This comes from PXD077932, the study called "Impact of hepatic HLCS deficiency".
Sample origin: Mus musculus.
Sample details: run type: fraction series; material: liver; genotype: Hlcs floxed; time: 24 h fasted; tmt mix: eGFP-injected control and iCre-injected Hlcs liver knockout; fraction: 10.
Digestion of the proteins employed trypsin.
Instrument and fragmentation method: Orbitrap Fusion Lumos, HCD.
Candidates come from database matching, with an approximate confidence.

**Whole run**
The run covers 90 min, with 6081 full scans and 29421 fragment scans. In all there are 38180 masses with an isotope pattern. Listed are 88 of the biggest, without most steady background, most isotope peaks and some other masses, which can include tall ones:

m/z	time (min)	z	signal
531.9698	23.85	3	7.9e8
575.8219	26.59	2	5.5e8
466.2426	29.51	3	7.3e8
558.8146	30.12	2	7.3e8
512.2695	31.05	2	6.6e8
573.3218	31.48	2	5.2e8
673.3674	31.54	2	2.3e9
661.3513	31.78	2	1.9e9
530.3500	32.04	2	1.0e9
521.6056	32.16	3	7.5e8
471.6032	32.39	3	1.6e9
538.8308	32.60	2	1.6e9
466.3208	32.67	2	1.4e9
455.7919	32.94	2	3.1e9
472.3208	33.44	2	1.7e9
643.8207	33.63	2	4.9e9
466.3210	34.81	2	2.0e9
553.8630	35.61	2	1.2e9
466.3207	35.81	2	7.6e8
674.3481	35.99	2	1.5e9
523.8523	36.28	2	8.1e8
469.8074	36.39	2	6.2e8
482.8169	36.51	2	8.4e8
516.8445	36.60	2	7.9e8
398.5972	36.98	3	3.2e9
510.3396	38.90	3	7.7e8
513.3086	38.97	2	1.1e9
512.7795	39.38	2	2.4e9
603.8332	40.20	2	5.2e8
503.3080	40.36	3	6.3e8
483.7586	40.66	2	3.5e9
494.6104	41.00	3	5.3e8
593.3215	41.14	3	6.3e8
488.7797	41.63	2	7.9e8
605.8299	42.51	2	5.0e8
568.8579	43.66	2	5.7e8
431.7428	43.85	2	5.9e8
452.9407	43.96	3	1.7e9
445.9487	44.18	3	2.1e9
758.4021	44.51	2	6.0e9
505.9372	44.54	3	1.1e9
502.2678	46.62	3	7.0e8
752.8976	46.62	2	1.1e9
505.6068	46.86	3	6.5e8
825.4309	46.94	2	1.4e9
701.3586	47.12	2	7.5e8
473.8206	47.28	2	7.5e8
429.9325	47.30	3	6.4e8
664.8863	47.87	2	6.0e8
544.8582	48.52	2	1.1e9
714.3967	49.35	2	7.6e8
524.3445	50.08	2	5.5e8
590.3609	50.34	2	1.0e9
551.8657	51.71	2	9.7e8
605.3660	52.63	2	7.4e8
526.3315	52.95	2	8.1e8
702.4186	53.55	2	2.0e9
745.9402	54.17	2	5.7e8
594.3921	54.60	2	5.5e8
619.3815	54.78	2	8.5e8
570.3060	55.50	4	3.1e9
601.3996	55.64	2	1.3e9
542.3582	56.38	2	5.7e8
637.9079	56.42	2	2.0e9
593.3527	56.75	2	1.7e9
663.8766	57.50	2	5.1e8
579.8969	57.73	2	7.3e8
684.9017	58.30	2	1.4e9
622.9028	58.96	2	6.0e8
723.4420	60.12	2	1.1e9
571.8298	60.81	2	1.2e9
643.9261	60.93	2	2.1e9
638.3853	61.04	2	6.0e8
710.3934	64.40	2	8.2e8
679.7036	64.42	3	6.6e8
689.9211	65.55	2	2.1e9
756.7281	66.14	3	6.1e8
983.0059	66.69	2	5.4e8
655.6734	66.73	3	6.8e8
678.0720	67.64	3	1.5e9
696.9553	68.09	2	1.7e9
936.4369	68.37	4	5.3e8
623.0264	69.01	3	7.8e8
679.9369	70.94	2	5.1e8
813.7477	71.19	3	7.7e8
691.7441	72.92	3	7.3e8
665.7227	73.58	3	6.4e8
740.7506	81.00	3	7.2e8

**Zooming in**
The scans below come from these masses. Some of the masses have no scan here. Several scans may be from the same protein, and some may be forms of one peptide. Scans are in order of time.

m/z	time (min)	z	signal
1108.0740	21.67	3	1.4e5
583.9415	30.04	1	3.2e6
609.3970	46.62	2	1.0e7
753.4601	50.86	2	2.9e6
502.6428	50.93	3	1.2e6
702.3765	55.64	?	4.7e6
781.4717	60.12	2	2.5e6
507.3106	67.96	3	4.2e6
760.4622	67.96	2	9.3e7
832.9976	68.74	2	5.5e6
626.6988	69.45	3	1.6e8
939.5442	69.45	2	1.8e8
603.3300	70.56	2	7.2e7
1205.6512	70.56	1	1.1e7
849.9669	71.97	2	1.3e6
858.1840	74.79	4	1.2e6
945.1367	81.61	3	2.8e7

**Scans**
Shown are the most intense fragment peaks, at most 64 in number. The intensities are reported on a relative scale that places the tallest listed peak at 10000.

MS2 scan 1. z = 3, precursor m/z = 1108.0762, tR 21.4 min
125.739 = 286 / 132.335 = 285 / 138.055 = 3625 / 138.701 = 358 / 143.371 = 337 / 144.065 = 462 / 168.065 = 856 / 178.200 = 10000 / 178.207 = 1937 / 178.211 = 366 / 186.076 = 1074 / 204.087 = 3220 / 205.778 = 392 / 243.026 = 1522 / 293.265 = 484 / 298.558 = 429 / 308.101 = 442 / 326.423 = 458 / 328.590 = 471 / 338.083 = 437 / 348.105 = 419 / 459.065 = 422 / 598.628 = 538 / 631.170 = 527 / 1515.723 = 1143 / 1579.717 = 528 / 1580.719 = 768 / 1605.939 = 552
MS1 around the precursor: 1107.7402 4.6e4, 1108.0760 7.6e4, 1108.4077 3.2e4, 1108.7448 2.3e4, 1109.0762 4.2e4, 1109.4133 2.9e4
Assignment: not identified

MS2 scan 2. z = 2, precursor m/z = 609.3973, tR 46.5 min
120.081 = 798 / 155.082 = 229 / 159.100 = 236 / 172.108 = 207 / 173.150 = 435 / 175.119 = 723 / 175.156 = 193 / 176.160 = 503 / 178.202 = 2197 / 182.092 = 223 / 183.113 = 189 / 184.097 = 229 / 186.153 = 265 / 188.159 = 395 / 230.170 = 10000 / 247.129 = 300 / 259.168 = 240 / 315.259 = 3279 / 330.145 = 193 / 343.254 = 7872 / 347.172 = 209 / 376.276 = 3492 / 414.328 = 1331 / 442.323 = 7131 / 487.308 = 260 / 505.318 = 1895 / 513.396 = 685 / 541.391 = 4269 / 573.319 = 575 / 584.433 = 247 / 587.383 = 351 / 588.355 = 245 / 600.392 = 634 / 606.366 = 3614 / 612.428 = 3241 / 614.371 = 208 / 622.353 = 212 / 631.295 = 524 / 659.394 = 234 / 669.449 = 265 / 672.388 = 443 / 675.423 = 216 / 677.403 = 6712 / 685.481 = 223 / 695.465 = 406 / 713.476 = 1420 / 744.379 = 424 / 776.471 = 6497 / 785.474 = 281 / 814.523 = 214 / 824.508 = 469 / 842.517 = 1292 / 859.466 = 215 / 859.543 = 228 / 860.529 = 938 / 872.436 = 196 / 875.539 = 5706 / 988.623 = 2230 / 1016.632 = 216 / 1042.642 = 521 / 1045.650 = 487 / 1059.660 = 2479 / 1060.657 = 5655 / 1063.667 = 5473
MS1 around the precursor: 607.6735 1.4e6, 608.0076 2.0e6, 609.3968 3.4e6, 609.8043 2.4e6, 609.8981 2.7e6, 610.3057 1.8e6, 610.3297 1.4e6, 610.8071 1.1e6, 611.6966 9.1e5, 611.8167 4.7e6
Assignment: (tmt)-LVVATEK(tmt)
Confidence: 0.99
Identified fragments:
120.081 = 798 ? / 155.082 = 229 ? / 159.100 = 236 ? / 172.108 = 207 ? / 173.150 = 435 ? / 175.119 = 723 ? / 175.156 = 193 ? / 176.160 = 503 ? / 178.202 = 2197 ? / 182.092 = 223 ? / 183.113 = 189 ? / 184.097 = 229 ? / 186.153 = 265 ? / 188.159 = 395 ? / 230.170 = 10000 whole tag / 247.129 = 300 ? / 259.168 = 240 ? / 315.259 = 3279 a1 / 330.145 = 193 ? / 343.254 = 7872 b1 / 347.172 = 209 ? / 376.276 = 3492 y1 / 414.328 = 1331 a2 / 442.323 = 7131 b2 / 487.308 = 260 y2-H2O / 505.318 = 1895 y2 / 513.396 = 685 a3 / 541.391 = 4269 b3 / 573.319 = 575 ? / 584.433 = 247 a4 / 587.383 = 351 ? / 588.355 = 245 y3-H2O / 600.392 = 634 p-H2O^2 / 606.366 = 3614 y3 / 612.428 = 3241 b4 / 614.371 = 208 ? / 622.353 = 212 ? / 631.295 = 524 ? / 659.394 = 234 y4-H2O / 669.449 = 265 ? / 672.388 = 443 ? / 675.423 = 216 ? / 677.403 = 6712 y4 / 685.481 = 223 a5 / 695.465 = 406 b5-H2O / 713.476 = 1420 b5 / 744.379 = 424 ? / 776.471 = 6497 y5 / 785.474 = 281 ? / 814.523 = 214 a6 / 824.508 = 469 b6-H2O / 842.517 = 1292 b6 / 859.466 = 215 ? / 859.543 = 228 ? / 860.529 = 938 ? / 872.436 = 196 ? / 875.539 = 5706 y6 / 988.623 = 2230 ? / 1016.632 = 216 ? / 1042.642 = 521 ? / 1045.650 = 487 ? / 1059.660 = 2479 ? / 1060.657 = 5655 ? / 1063.667 = 5473 ?

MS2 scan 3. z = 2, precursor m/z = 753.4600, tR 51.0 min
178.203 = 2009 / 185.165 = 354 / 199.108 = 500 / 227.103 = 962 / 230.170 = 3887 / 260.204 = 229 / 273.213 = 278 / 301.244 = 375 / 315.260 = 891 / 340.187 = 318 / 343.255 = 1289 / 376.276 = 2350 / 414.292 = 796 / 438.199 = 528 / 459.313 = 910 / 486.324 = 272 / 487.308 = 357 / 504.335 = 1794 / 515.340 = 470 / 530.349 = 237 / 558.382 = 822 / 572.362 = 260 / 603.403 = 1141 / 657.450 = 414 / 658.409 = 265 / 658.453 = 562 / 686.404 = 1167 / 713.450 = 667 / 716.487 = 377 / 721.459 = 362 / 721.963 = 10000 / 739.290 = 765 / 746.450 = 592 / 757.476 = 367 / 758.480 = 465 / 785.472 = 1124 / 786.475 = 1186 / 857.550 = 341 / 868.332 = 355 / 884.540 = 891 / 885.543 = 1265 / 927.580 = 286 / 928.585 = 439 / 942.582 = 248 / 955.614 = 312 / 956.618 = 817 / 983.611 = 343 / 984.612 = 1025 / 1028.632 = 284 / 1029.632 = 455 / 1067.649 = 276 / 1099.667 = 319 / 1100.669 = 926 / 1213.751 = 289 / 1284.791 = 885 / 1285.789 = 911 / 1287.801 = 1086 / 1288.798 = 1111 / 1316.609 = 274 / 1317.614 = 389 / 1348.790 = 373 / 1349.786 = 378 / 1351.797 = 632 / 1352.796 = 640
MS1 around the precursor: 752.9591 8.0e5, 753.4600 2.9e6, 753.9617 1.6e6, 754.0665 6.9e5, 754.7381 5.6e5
Assignment: (tmt)-LATGNVVVM(ox)K(tmt)
Confidence: 0.99
Identified fragments:
178.203 = 2009 ? / 185.165 = 354 ? / 199.108 = 500 ? / 227.103 = 962 ? / 230.170 = 3887 whole tag / 260.204 = 229 ? / 273.213 = 278 ? / 301.244 = 375 ? / 315.260 = 891 a1 / 340.187 = 318 ? / 343.255 = 1289 b1 / 376.276 = 2350 y1 / 414.292 = 796 b2 / 438.199 = 528 ? / 459.313 = 910 y2-CH4SO / 486.324 = 272 ? / 487.308 = 357 ? / 504.335 = 1794 ? / 515.340 = 470 b3 / 530.349 = 237 ? / 558.382 = 822 y3-CH4SO / 572.362 = 260 b4 / 603.403 = 1141 ? / 657.450 = 414 y4-CH4SO / 658.409 = 265 a5 / 658.453 = 562 ? / 686.404 = 1167 b5 / 713.450 = 667 ? / 716.487 = 377 ? / 721.459 = 362 p-CH4SO^2 / 721.963 = 10000 ? / 739.290 = 765 ? / 746.450 = 592 ? / 757.476 = 367 a6 / 758.480 = 465 ? / 785.472 = 1124 b6 / 786.475 = 1186 ? / 857.550 = 341 ? / 868.332 = 355 ? / 884.540 = 891 b7 / 885.543 = 1265 ? / 927.580 = 286 y7-CH4SO / 928.585 = 439 ? / 942.582 = 248 ? / 955.614 = 312 a8 / 956.618 = 817 ? / 983.611 = 343 b8 / 984.612 = 1025 ? / 1028.632 = 284 y8-CH4SO / 1029.632 = 455 ? / 1067.649 = 276 ? / 1099.667 = 319 y9-CH4SO / 1100.669 = 926 ? / 1213.751 = 289 ? / 1284.791 = 885 ? / 1285.789 = 911 ? / 1287.801 = 1086 ? / 1288.798 = 1111 ? / 1316.609 = 274 ? / 1317.614 = 389 ? / 1348.790 = 373 ? / 1349.786 = 378 ? / 1351.797 = 632 ? / 1352.796 = 640 ?

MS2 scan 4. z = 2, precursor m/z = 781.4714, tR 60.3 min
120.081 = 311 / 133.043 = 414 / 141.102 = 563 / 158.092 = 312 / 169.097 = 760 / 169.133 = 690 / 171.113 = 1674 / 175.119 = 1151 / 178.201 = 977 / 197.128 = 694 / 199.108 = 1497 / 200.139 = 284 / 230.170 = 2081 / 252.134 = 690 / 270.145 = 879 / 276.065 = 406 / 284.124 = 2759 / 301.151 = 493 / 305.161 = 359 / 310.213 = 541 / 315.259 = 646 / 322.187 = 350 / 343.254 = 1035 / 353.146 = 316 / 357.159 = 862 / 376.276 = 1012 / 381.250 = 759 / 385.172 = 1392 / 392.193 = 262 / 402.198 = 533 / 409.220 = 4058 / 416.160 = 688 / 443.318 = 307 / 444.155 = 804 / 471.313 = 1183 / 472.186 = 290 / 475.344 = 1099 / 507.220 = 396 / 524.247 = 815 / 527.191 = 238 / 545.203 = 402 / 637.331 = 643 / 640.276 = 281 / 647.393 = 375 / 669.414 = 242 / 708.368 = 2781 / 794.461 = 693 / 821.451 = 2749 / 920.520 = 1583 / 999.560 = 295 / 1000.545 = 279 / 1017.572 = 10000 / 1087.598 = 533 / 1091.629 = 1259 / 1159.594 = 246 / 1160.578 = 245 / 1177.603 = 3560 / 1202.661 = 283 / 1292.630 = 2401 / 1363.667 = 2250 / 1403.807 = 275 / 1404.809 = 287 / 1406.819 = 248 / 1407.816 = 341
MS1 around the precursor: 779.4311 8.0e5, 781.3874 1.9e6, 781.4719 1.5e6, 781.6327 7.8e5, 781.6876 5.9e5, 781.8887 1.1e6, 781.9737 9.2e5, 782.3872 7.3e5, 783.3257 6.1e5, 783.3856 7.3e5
Assignment: (tmt)-IQPTVFGDVK(tmt)
Confidence: 0.90
Identified fragments:
120.081 = 311 F immonium / 133.043 = 414 ? / 141.102 = 563 ? / 158.092 = 312 ? / 169.097 = 760 ? / 169.133 = 690 ? / 171.113 = 1674 ? / 175.119 = 1151 ? / 178.201 = 977 ? / 197.128 = 694 ? / 199.108 = 1497 ? / 200.139 = 284 ? / 230.170 = 2081 whole tag / 252.134 = 690 ? / 270.145 = 879 ? / 276.065 = 406 ? / 284.124 = 2759 ? / 301.151 = 493 ? / 305.161 = 359 ? / 310.213 = 541 ? / 315.259 = 646 a1 / 322.187 = 350 ? / 343.254 = 1035 b1 / 353.146 = 316 ? / 357.159 = 862 ? / 376.276 = 1012 y1 / 381.250 = 759 ? / 385.172 = 1392 ? / 392.193 = 262 ? / 402.198 = 533 ? / 409.220 = 4058 ? / 416.160 = 688 ? / 443.318 = 307 a2 / 444.155 = 804 ? / 471.313 = 1183 b2 / 472.186 = 290 ? / 475.344 = 1099 y2 / 507.220 = 396 ? / 524.247 = 815 ? / 527.191 = 238 ? / 545.203 = 402 ? / 637.331 = 643 ? / 640.276 = 281 ? / 647.393 = 375 y4 / 669.414 = 242 b4 / 708.368 = 2781 ? / 794.461 = 693 y5 / 821.451 = 2749 ? / 920.520 = 1583 ? / 999.560 = 295 ? / 1000.545 = 279 ? / 1017.572 = 10000 ? / 1087.598 = 533 b8 / 1091.629 = 1259 y8 / 1159.594 = 246 ? / 1160.578 = 245 ? / 1177.603 = 3560 ? / 1202.661 = 283 y9-NH3 / 1292.630 = 2401 ? / 1363.667 = 2250 ? / 1403.807 = 275 ? / 1404.809 = 287 ? / 1406.819 = 248 ? / 1407.816 = 341 ?

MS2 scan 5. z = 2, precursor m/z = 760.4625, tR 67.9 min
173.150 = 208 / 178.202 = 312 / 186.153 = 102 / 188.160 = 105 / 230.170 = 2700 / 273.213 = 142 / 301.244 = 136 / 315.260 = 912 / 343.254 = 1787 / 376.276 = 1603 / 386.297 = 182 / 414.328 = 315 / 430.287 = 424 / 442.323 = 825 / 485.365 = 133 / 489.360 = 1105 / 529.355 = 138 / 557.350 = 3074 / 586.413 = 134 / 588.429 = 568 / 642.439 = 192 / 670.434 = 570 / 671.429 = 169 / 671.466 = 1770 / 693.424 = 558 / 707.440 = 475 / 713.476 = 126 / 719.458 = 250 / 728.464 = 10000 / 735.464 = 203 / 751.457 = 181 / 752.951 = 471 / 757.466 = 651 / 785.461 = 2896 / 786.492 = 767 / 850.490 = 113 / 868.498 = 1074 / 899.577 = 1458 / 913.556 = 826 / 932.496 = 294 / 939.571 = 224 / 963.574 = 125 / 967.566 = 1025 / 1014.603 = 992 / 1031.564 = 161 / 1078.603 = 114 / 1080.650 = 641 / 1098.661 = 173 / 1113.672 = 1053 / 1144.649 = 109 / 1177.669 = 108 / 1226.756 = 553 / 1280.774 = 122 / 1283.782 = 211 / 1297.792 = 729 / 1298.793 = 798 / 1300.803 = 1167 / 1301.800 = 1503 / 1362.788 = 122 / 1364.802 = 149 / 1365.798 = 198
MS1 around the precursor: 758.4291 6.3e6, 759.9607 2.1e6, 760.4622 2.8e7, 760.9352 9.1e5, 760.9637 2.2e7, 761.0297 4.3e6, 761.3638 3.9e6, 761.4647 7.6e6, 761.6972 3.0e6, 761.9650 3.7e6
Assignment: (tmt)-LVDLDM(ox)VLK(tmt)
Confidence: 0.99
Identified fragments:
173.150 = 208 ? / 178.202 = 312 ? / 186.153 = 102 ? / 188.160 = 105 ? / 230.170 = 2700 whole tag / 273.213 = 142 ? / 301.244 = 136 ? / 315.260 = 912 a1 / 343.254 = 1787 b1 / 376.276 = 1603 y1 / 386.297 = 182 ? / 414.328 = 315 a2 / 430.287 = 424 ? / 442.323 = 825 b2 / 485.365 = 133 ? / 489.360 = 1105 y2 / 529.355 = 138 a3 / 557.350 = 3074 b3 / 586.413 = 134 ? / 588.429 = 568 y3 / 642.439 = 192 a4 / 670.434 = 570 b4 / 671.429 = 169 ? / 671.466 = 1770 y4-CH4SO / 693.424 = 558 ? / 707.440 = 475 ? / 713.476 = 126 ? / 719.458 = 250 ? / 728.464 = 10000 p-CH4SO^2 / 735.464 = 203 y4 / 751.457 = 181 p-H2O^2 / 752.951 = 471 ? / 757.466 = 651 a5 / 785.461 = 2896 b5 / 786.492 = 767 y5-CH4SO / 850.490 = 113 y5 / 868.498 = 1074 b6-CH4SO / 899.577 = 1458 y6-CH4SO / 913.556 = 826 ? / 932.496 = 294 b6 / 939.571 = 224 ? / 963.574 = 125 y6 / 967.566 = 1025 b7-CH4SO / 1014.603 = 992 y7-CH4SO / 1031.564 = 161 b7 / 1078.603 = 114 y7 / 1080.650 = 641 b8-CH4SO / 1098.661 = 173 ? / 1113.672 = 1053 y8-CH4SO / 1144.649 = 109 b8 / 1177.669 = 108 y8 / 1226.756 = 553 ? / 1280.774 = 122 ? / 1283.782 = 211 ? / 1297.792 = 729 ? / 1298.793 = 798 ? / 1300.803 = 1167 ? / 1301.800 = 1503 ? / 1362.788 = 122 ? / 1364.802 = 149 ? / 1365.798 = 198 ?

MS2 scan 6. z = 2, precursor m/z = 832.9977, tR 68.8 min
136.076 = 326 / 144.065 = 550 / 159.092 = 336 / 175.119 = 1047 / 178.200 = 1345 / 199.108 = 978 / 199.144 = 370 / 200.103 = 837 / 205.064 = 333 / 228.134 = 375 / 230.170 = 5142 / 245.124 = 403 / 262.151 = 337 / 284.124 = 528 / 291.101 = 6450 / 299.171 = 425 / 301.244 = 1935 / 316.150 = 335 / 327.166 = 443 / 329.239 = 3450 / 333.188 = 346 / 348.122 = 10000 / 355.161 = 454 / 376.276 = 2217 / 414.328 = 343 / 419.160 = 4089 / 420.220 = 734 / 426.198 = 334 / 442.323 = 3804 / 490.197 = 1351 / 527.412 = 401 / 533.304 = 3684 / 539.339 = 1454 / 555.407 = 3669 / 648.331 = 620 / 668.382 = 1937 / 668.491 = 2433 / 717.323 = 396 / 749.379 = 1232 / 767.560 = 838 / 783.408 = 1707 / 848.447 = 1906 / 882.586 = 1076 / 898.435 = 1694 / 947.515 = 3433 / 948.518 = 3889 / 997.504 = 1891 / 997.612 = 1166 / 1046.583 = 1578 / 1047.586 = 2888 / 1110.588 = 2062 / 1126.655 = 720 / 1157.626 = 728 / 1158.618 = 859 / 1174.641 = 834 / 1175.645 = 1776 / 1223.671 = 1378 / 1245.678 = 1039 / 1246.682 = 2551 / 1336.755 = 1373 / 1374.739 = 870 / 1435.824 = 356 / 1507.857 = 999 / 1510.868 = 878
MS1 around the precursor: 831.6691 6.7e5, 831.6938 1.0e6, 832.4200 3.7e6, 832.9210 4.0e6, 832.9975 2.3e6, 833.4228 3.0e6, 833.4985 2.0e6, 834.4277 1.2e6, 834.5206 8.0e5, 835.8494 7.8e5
Assignment: (tmt)-VLLLVDDEYK(tmt)
Confidence: 0.99
Identified fragments:
136.076 = 326 Y immonium / 144.065 = 550 ? / 159.092 = 336 ? / 175.119 = 1047 ? / 178.200 = 1345 ? / 199.108 = 978 ? / 199.144 = 370 ? / 200.103 = 837 ? / 205.064 = 333 ? / 228.134 = 375 ? / 230.170 = 5142 whole tag / 245.124 = 403 ? / 262.151 = 337 ? / 284.124 = 528 ? / 291.101 = 6450 ? / 299.171 = 425 ? / 301.244 = 1935 a1 / 316.150 = 335 ? / 327.166 = 443 ? / 329.239 = 3450 b1 / 333.188 = 346 ? / 348.122 = 10000 ? / 355.161 = 454 ? / 376.276 = 2217 y1 / 414.328 = 343 a2 / 419.160 = 4089 ? / 420.220 = 734 ? / 426.198 = 334 ? / 442.323 = 3804 b2 / 490.197 = 1351 ? / 527.412 = 401 a3 / 533.304 = 3684 ? / 539.339 = 1454 y2 / 555.407 = 3669 b3 / 648.331 = 620 ? / 668.382 = 1937 y3 / 668.491 = 2433 b4 / 717.323 = 396 ? / 749.379 = 1232 ? / 767.560 = 838 b5 / 783.408 = 1707 y4 / 848.447 = 1906 ? / 882.586 = 1076 b6 / 898.435 = 1694 y5 / 947.515 = 3433 ? / 948.518 = 3889 ? / 997.504 = 1891 y6 / 997.612 = 1166 b7 / 1046.583 = 1578 ? / 1047.586 = 2888 ? / 1110.588 = 2062 y7 / 1126.655 = 720 b8 / 1157.626 = 728 ? / 1158.618 = 859 ? / 1174.641 = 834 ? / 1175.645 = 1776 ? / 1223.671 = 1378 y8 / 1245.678 = 1039 ? / 1246.682 = 2551 ? / 1336.755 = 1373 y9 / 1374.739 = 870 ? / 1435.824 = 356 ? / 1507.857 = 999 ? / 1510.868 = 878 ?

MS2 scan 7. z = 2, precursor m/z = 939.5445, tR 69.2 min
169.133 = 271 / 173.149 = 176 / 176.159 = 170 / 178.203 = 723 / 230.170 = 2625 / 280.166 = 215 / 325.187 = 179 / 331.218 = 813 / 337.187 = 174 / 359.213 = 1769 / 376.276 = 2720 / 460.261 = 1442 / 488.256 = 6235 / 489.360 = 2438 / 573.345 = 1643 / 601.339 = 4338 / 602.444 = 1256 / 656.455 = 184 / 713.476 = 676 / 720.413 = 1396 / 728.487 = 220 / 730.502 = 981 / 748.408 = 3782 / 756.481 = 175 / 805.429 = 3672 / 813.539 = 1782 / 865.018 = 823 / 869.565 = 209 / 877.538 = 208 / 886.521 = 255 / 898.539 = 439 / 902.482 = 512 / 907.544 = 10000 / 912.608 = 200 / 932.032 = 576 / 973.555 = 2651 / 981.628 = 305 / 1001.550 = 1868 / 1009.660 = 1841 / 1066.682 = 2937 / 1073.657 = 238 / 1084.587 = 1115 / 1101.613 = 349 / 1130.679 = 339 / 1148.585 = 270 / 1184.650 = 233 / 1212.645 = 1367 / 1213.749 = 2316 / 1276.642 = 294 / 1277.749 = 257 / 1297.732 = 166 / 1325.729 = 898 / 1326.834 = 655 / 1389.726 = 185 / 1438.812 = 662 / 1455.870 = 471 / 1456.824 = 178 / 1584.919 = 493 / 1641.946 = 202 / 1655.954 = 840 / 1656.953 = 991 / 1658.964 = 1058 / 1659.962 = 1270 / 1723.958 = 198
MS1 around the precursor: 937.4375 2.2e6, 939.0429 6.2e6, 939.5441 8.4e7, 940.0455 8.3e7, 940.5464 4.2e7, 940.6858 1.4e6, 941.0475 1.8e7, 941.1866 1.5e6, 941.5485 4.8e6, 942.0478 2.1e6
Assignment: (tmt)-EEIFGPVM(ox)QILK(tmt)
Confidence: 0.99
Identified fragments:
169.133 = 271 ? / 173.149 = 176 ? / 176.159 = 170 ? / 178.203 = 723 ? / 230.170 = 2625 whole tag / 280.166 = 215 ? / 325.187 = 179 ? / 331.218 = 813 a1 / 337.187 = 174 ? / 359.213 = 1769 b1 / 376.276 = 2720 y1 / 460.261 = 1442 a2 / 488.256 = 6235 b2 / 489.360 = 2438 y2 / 573.345 = 1643 a3 / 601.339 = 4338 b3 / 602.444 = 1256 y3 / 656.455 = 184 ? / 713.476 = 676 y4-NH3 / 720.413 = 1396 a4 / 728.487 = 220 ? / 730.502 = 981 y4 / 748.408 = 3782 b4 / 756.481 = 175 ? / 805.429 = 3672 b5 / 813.539 = 1782 y5-CH4SO / 865.018 = 823 ? / 869.565 = 209 ? / 877.538 = 208 y5 / 886.521 = 255 ? / 898.539 = 439 ? / 902.482 = 512 b6 / 907.544 = 10000 p-CH4SO^2 / 912.608 = 200 y6-CH4SO / 932.032 = 576 ? / 973.555 = 2651 a7 / 981.628 = 305 ? / 1001.550 = 1868 b7 / 1009.660 = 1841 y7-CH4SO / 1066.682 = 2937 y8-CH4SO / 1073.657 = 238 y7 / 1084.587 = 1115 b8-CH4SO / 1101.613 = 349 ? / 1130.679 = 339 y8 / 1148.585 = 270 b8 / 1184.650 = 233 ? / 1212.645 = 1367 b9-CH4SO / 1213.749 = 2316 y9-CH4SO / 1276.642 = 294 b9 / 1277.749 = 257 y9 / 1297.732 = 166 ? / 1325.729 = 898 b10-CH4SO / 1326.834 = 655 y10-CH4SO / 1389.726 = 185 b10 / 1438.812 = 662 b11-CH4SO / 1455.870 = 471 y11-CH4SO / 1456.824 = 178 ? / 1584.919 = 493 ? / 1641.946 = 202 ? / 1655.954 = 840 ? / 1656.953 = 991 ? / 1658.964 = 1058 ? / 1659.962 = 1270 ? / 1723.958 = 198 ?

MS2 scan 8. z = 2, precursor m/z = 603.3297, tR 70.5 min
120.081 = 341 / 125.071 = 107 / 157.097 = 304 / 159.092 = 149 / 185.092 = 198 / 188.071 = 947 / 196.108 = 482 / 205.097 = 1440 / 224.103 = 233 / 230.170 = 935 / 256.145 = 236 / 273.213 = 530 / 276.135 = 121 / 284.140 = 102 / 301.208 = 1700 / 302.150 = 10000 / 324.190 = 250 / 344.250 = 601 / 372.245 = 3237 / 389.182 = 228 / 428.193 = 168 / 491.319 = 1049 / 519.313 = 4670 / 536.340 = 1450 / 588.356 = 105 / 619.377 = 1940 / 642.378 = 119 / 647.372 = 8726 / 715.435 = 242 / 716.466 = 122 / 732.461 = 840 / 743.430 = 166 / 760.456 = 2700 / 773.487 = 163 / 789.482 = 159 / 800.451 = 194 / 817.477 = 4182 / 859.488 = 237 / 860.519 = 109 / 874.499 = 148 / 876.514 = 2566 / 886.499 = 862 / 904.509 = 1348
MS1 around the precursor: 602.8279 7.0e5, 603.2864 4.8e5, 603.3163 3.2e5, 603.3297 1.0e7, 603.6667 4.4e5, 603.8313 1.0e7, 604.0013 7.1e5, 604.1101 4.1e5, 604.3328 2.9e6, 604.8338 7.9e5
Assignment: (tmt)-AAFQLGSPW
Confidence: 0.99
Identified fragments:
120.081 = 341 F immonium / 125.071 = 107 ? / 157.097 = 304 int(SP-CO) / 159.092 = 149 W immonium / 185.092 = 198 int(SP) / 188.071 = 947 ? / 196.108 = 482 ? / 205.097 = 1440 y1 / 224.103 = 233 ? / 230.170 = 935 whole tag / 256.145 = 236 ? / 273.213 = 530 a1 / 276.135 = 121 int(FQ) / 284.140 = 102 y2-H2O / 301.208 = 1700 b1 / 302.150 = 10000 y2 / 324.190 = 250 ? / 344.250 = 601 a2 / 372.245 = 3237 b2 / 389.182 = 228 y3 / 428.193 = 168 y4-H2O / 491.319 = 1049 a3 / 519.313 = 4670 b3 / 536.340 = 1450 ? / 588.356 = 105 ? / 619.377 = 1940 a4 / 642.378 = 119 ? / 647.372 = 8726 b4 / 715.435 = 242 ? / 716.466 = 122 ? / 732.461 = 840 a5 / 743.430 = 166 b5-NH3 / 760.456 = 2700 b5 / 773.487 = 163 ? / 789.482 = 159 a6 / 800.451 = 194 b6-NH3 / 817.477 = 4182 b6 / 859.488 = 237 ? / 860.519 = 109 ? / 874.499 = 148 ? / 876.514 = 2566 a7 / 886.499 = 862 b7-H2O / 904.509 = 1348 b7

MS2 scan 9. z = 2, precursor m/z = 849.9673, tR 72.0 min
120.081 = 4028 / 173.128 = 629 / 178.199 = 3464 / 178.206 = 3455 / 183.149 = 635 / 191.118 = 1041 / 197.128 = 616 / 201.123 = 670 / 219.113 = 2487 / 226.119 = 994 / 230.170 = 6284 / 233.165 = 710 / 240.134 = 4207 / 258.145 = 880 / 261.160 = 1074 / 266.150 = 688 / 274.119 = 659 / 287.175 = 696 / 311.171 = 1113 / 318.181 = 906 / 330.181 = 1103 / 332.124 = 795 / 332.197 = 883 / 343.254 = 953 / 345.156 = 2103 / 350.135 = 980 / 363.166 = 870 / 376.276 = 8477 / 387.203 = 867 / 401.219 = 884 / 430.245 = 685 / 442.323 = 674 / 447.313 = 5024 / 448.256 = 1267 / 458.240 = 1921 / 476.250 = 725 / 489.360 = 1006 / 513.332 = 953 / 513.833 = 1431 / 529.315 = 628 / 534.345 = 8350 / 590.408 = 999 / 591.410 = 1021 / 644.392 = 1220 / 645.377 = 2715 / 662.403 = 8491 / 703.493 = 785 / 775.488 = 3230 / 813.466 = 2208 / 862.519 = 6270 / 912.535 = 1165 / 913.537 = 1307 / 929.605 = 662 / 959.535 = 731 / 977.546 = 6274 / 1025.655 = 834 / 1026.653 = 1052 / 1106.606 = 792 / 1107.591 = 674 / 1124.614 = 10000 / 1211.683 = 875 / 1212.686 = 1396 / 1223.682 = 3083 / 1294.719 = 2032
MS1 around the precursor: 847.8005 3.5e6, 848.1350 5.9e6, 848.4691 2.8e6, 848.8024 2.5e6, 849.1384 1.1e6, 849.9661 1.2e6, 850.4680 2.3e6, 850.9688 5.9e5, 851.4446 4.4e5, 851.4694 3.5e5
Assignment: GSIFAVFDSIQSAK(tmt)
Confidence: 0.99
Identified fragments:
120.081 = 4028 F immonium / 173.128 = 629 int(SI-CO) / 178.199 = 3464 ? / 178.206 = 3455 ? / 183.149 = 635 ? / 191.118 = 1041 int(FA-CO) / 197.128 = 616 ? / 201.123 = 670 int(SI) / 219.113 = 2487 int(FA) / 226.119 = 994 ? / 230.170 = 6284 whole tag / 233.165 = 710 int(IF-CO) / 240.134 = 4207 b3-H2O / 258.145 = 880 b3 / 261.160 = 1074 int(IF) / 266.150 = 688 ? / 274.119 = 659 ? / 287.175 = 696 ? / 311.171 = 1113 ? / 318.181 = 906 int(FAV) / 330.181 = 1103 ? / 332.124 = 795 int(FDS-H2O) / 332.197 = 883 int(IFA) / 343.254 = 953 ? / 345.156 = 2103 ? / 350.135 = 980 int(FDS) / 363.166 = 870 ? / 376.276 = 8477 y1 / 387.203 = 867 b4-H2O / 401.219 = 884 ? / 430.245 = 685 ? / 442.323 = 674 ? / 447.313 = 5024 y2 / 448.256 = 1267 a5 / 458.240 = 1921 b5-H2O / 476.250 = 725 b5 / 489.360 = 1006 ? / 513.332 = 953 ? / 513.833 = 1431 ? / 529.315 = 628 ? / 534.345 = 8350 y3 / 590.408 = 999 ? / 591.410 = 1021 ? / 644.392 = 1220 y4-H2O / 645.377 = 2715 y4-NH3 / 662.403 = 8491 y4 / 703.493 = 785 ? / 775.488 = 3230 y5 / 813.466 = 2208 ? / 862.519 = 6270 y6 / 912.535 = 1165 ? / 913.537 = 1307 ? / 929.605 = 662 ? / 959.535 = 731 y7-H2O / 977.546 = 6274 y7 / 1025.655 = 834 ? / 1026.653 = 1052 ? / 1106.606 = 792 y8-H2O / 1107.591 = 674 y8-NH3 / 1124.614 = 10000 y8 / 1211.683 = 875 ? / 1212.686 = 1396 ? / 1223.682 = 3083 y9 / 1294.719 = 2032 y10

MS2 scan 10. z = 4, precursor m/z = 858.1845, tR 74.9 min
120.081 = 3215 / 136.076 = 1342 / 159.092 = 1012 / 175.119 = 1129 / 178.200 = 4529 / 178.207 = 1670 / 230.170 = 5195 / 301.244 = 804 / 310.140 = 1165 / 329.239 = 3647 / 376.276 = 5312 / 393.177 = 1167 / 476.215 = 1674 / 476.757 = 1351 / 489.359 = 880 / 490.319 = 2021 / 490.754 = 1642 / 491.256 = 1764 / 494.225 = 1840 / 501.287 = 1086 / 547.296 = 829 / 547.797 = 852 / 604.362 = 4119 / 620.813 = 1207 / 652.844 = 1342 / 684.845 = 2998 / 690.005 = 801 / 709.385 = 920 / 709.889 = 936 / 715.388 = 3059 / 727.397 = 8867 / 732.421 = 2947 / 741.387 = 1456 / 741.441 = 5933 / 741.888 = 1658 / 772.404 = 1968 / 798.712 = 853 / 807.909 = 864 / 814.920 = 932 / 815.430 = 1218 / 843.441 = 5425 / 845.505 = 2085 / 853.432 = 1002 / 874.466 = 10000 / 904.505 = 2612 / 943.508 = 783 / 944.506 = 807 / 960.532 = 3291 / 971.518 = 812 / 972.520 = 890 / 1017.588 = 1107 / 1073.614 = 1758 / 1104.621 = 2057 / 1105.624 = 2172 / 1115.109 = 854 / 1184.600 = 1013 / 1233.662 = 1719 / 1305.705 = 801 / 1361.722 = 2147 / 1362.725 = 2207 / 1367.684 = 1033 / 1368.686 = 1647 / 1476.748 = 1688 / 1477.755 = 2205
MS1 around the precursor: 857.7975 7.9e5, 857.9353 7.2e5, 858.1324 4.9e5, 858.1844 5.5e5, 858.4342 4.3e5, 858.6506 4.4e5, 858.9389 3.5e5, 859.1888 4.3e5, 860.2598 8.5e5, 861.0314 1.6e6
Assignment: (tmt)-AEAVDGAHLM(ox)QIFWHDGAESLYPAVWLR selected as M+2
Confidence: 0.99
Identified fragments:
120.081 = 3215 F immonium / 136.076 = 1342 Y immonium / 159.092 = 1012 W immonium / 175.119 = 1129 y1 / 178.200 = 4529 ? / 178.207 = 1670 ? / 230.170 = 5195 whole tag / 301.244 = 804 ? / 310.140 = 1165 ? / 329.239 = 3647 ? / 376.276 = 5312 ? / 393.177 = 1167 ? / 476.215 = 1674 ? / 476.757 = 1351 ? / 489.359 = 880 ? / 490.319 = 2021 ? / 490.754 = 1642 b8^2 / 491.256 = 1764 b8^2 isotope / 494.225 = 1840 ? / 501.287 = 1086 b3 / 547.296 = 829 b9^2 / 547.797 = 852 b9^2 isotope / 604.362 = 4119 ? / 620.813 = 1207 b10^2 / 652.844 = 1342 ? / 684.845 = 2998 b11^2 / 690.005 = 801 ? / 709.385 = 920 ? / 709.889 = 936 ? / 715.388 = 3059 b5 / 727.397 = 8867 ? / 732.421 = 2947 ? / 741.387 = 1456 b12^2 / 741.441 = 5933 y6 / 741.888 = 1658 b12^2 isotope / 772.404 = 1968 b6 / 798.712 = 853 ? / 807.909 = 864 ? / 814.920 = 932 b13^2 / 815.430 = 1218 ? / 843.441 = 5425 b7 / 845.505 = 2085 ? / 853.432 = 1002 p-NH3^4 / 874.466 = 10000 ? / 904.505 = 2612 y7 / 943.508 = 783 ? / 944.506 = 807 ? / 960.532 = 3291 ? / 971.518 = 812 ? / 972.520 = 890 ? / 1017.588 = 1107 y8 / 1073.614 = 1758 ? / 1104.621 = 2057 y9 / 1105.624 = 2172 y9 isotope / 1115.109 = 854 ? / 1184.600 = 1013 ? / 1233.662 = 1719 y10 / 1305.705 = 801 ? / 1361.722 = 2147 y12 / 1362.725 = 2207 y12 isotope / 1367.684 = 1033 ? / 1368.686 = 1647 b11 / 1476.748 = 1688 y13 / 1477.755 = 2205 y13 isotope

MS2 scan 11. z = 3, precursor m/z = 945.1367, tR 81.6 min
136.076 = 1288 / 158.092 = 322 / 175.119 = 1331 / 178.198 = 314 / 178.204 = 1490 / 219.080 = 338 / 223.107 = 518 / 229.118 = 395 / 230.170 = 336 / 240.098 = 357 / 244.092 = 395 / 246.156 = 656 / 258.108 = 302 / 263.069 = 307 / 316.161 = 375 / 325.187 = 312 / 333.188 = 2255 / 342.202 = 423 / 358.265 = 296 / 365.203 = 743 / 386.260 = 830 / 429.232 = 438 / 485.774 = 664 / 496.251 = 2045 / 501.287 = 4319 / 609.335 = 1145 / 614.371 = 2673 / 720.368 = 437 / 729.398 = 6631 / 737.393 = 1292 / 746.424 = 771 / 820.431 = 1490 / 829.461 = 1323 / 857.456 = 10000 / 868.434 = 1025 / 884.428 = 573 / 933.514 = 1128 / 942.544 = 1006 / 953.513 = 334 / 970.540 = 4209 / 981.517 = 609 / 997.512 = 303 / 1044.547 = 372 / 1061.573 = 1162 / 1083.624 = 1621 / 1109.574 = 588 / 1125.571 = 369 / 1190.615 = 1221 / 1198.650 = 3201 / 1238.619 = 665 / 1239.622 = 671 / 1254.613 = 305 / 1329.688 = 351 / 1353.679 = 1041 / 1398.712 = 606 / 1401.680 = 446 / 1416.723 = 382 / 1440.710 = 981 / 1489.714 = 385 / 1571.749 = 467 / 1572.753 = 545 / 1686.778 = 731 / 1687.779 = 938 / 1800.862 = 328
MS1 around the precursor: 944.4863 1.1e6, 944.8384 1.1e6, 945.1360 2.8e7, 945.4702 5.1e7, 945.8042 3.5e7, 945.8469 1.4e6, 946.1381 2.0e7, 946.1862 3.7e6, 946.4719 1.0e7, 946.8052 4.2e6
Assignment: (tmt)-GVDLDQLLDMSYEQLM(ox)QLYSAR
Confidence: 0.70
Also possible: (tmt)-GVDLDQLLDM(ox)SYEQLMQLYSAR, 0.30
Identified fragments, taking the likeliest candidate:
136.076 = 1288 Y immonium / 158.092 = 322 y1-NH3 / 175.119 = 1331 y1 / 178.198 = 314 ? / 178.204 = 1490 ? / 219.080 = 338 int(MS) / 223.107 = 518 ? / 229.118 = 395 int(DL) / 230.170 = 336 whole tag / 240.098 = 357 int(EQ-H2O) / 244.092 = 395 int(DQ) / 246.156 = 656 y2 / 258.108 = 302 int(EQ) / 263.069 = 307 ? / 316.161 = 375 y3-NH3 / 325.187 = 312 ? / 333.188 = 2255 y3 / 342.202 = 423 int(LLD) / 358.265 = 296 a2 / 365.203 = 743 ? / 386.260 = 830 b2 / 429.232 = 438 ? / 485.774 = 664 ? / 496.251 = 2045 y4 / 501.287 = 4319 b3 / 609.335 = 1145 y5 / 614.371 = 2673 b4 / 720.368 = 437 y6-NH3 / 729.398 = 6631 b5 / 737.393 = 1292 y6 / 746.424 = 771 ? / 820.431 = 1490 y7-CH4SO / 829.461 = 1323 a6 / 857.456 = 10000 b6 / 868.434 = 1025 ? / 884.428 = 573 y7 / 933.514 = 1128 y8-CH4SO / 942.544 = 1006 a7 / 953.513 = 334 b7-NH3 / 970.540 = 4209 b7 / 981.517 = 609 ? / 997.512 = 303 y8 / 1044.547 = 372 ? / 1061.573 = 1162 y9-CH4SO / 1083.624 = 1621 b8 / 1109.574 = 588 ? / 1125.571 = 369 y9 / 1190.615 = 1221 y10-CH4SO / 1198.650 = 3201 b9 / 1238.619 = 665 ? / 1239.622 = 671 ? / 1254.613 = 305 y10 / 1329.688 = 351 b10 / 1353.679 = 1041 y11-CH4SO / 1398.712 = 606 b11-H2O / 1401.680 = 446 ? / 1416.723 = 382 b11 / 1440.710 = 981 y12-CH4SO / 1489.714 = 385 ? / 1571.749 = 467 y13-CH4SO / 1572.753 = 545 y13-CH4SO isotope / 1686.778 = 731 y14-CH4SO / 1687.779 = 938 y14-CH4SO isotope / 1800.862 = 328 ?

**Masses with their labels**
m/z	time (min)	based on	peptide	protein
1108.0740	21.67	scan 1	unknown	-
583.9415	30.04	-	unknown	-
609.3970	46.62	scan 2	(tmt)-LVVATEK(tmt)	Emc1
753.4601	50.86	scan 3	(tmt)-LATGNVVVM(ox)K(tmt)	Aldh2
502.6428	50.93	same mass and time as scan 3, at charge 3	(tmt)-LATGNVVVM(ox)K(tmt)	Aldh2
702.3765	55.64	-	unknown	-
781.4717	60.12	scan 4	(tmt)-IQPTVFGDVK(tmt)	Aldh2
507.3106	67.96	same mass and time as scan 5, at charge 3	(tmt)-LVDLDM(ox)VLK(tmt)	Aldh2
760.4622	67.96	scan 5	(tmt)-LVDLDM(ox)VLK(tmt)	Aldh2
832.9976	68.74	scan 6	(tmt)-VLLLVDDEYK(tmt)	Emc1
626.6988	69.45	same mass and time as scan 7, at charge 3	(tmt)-EEIFGPVM(ox)QILK(tmt)	Aldh2
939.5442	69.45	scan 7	(tmt)-EEIFGPVM(ox)QILK(tmt)	Aldh2
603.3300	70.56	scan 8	(tmt)-AAFQLGSPW	Aldh2
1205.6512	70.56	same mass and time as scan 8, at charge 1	(tmt)-AAFQLGSPW	Aldh2
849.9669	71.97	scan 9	GSIFAVFDSIQSAK(tmt)	Ssb
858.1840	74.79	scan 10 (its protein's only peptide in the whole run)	(tmt)-AEAVDGAHLM(ox)QIFWHDGAESLYPAVWLR selected as M+2	Bbox1 (rests on one peptide)
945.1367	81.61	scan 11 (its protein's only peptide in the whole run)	(tmt)-GVDLDQLLDMSYEQLM(ox)QLYSAR (site uncertain)	Rps15 (rests on one peptide)

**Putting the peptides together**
- Scans 2 and 6: 2 peptides of ER membrane protein complex subunit 1 (Emc1, Q8C7X2). These scans cover residues 55-61 and 643-652 of its 997 residues.
- Scans 3, 4, 5, 7 and 8: 5 peptides of Aldehyde dehydrogenase, mitochondrial (Aldh2, P47738). These scans cover residues 87-95, 138-146, 202-211, 400-409 and 417-428 of its 519 residues.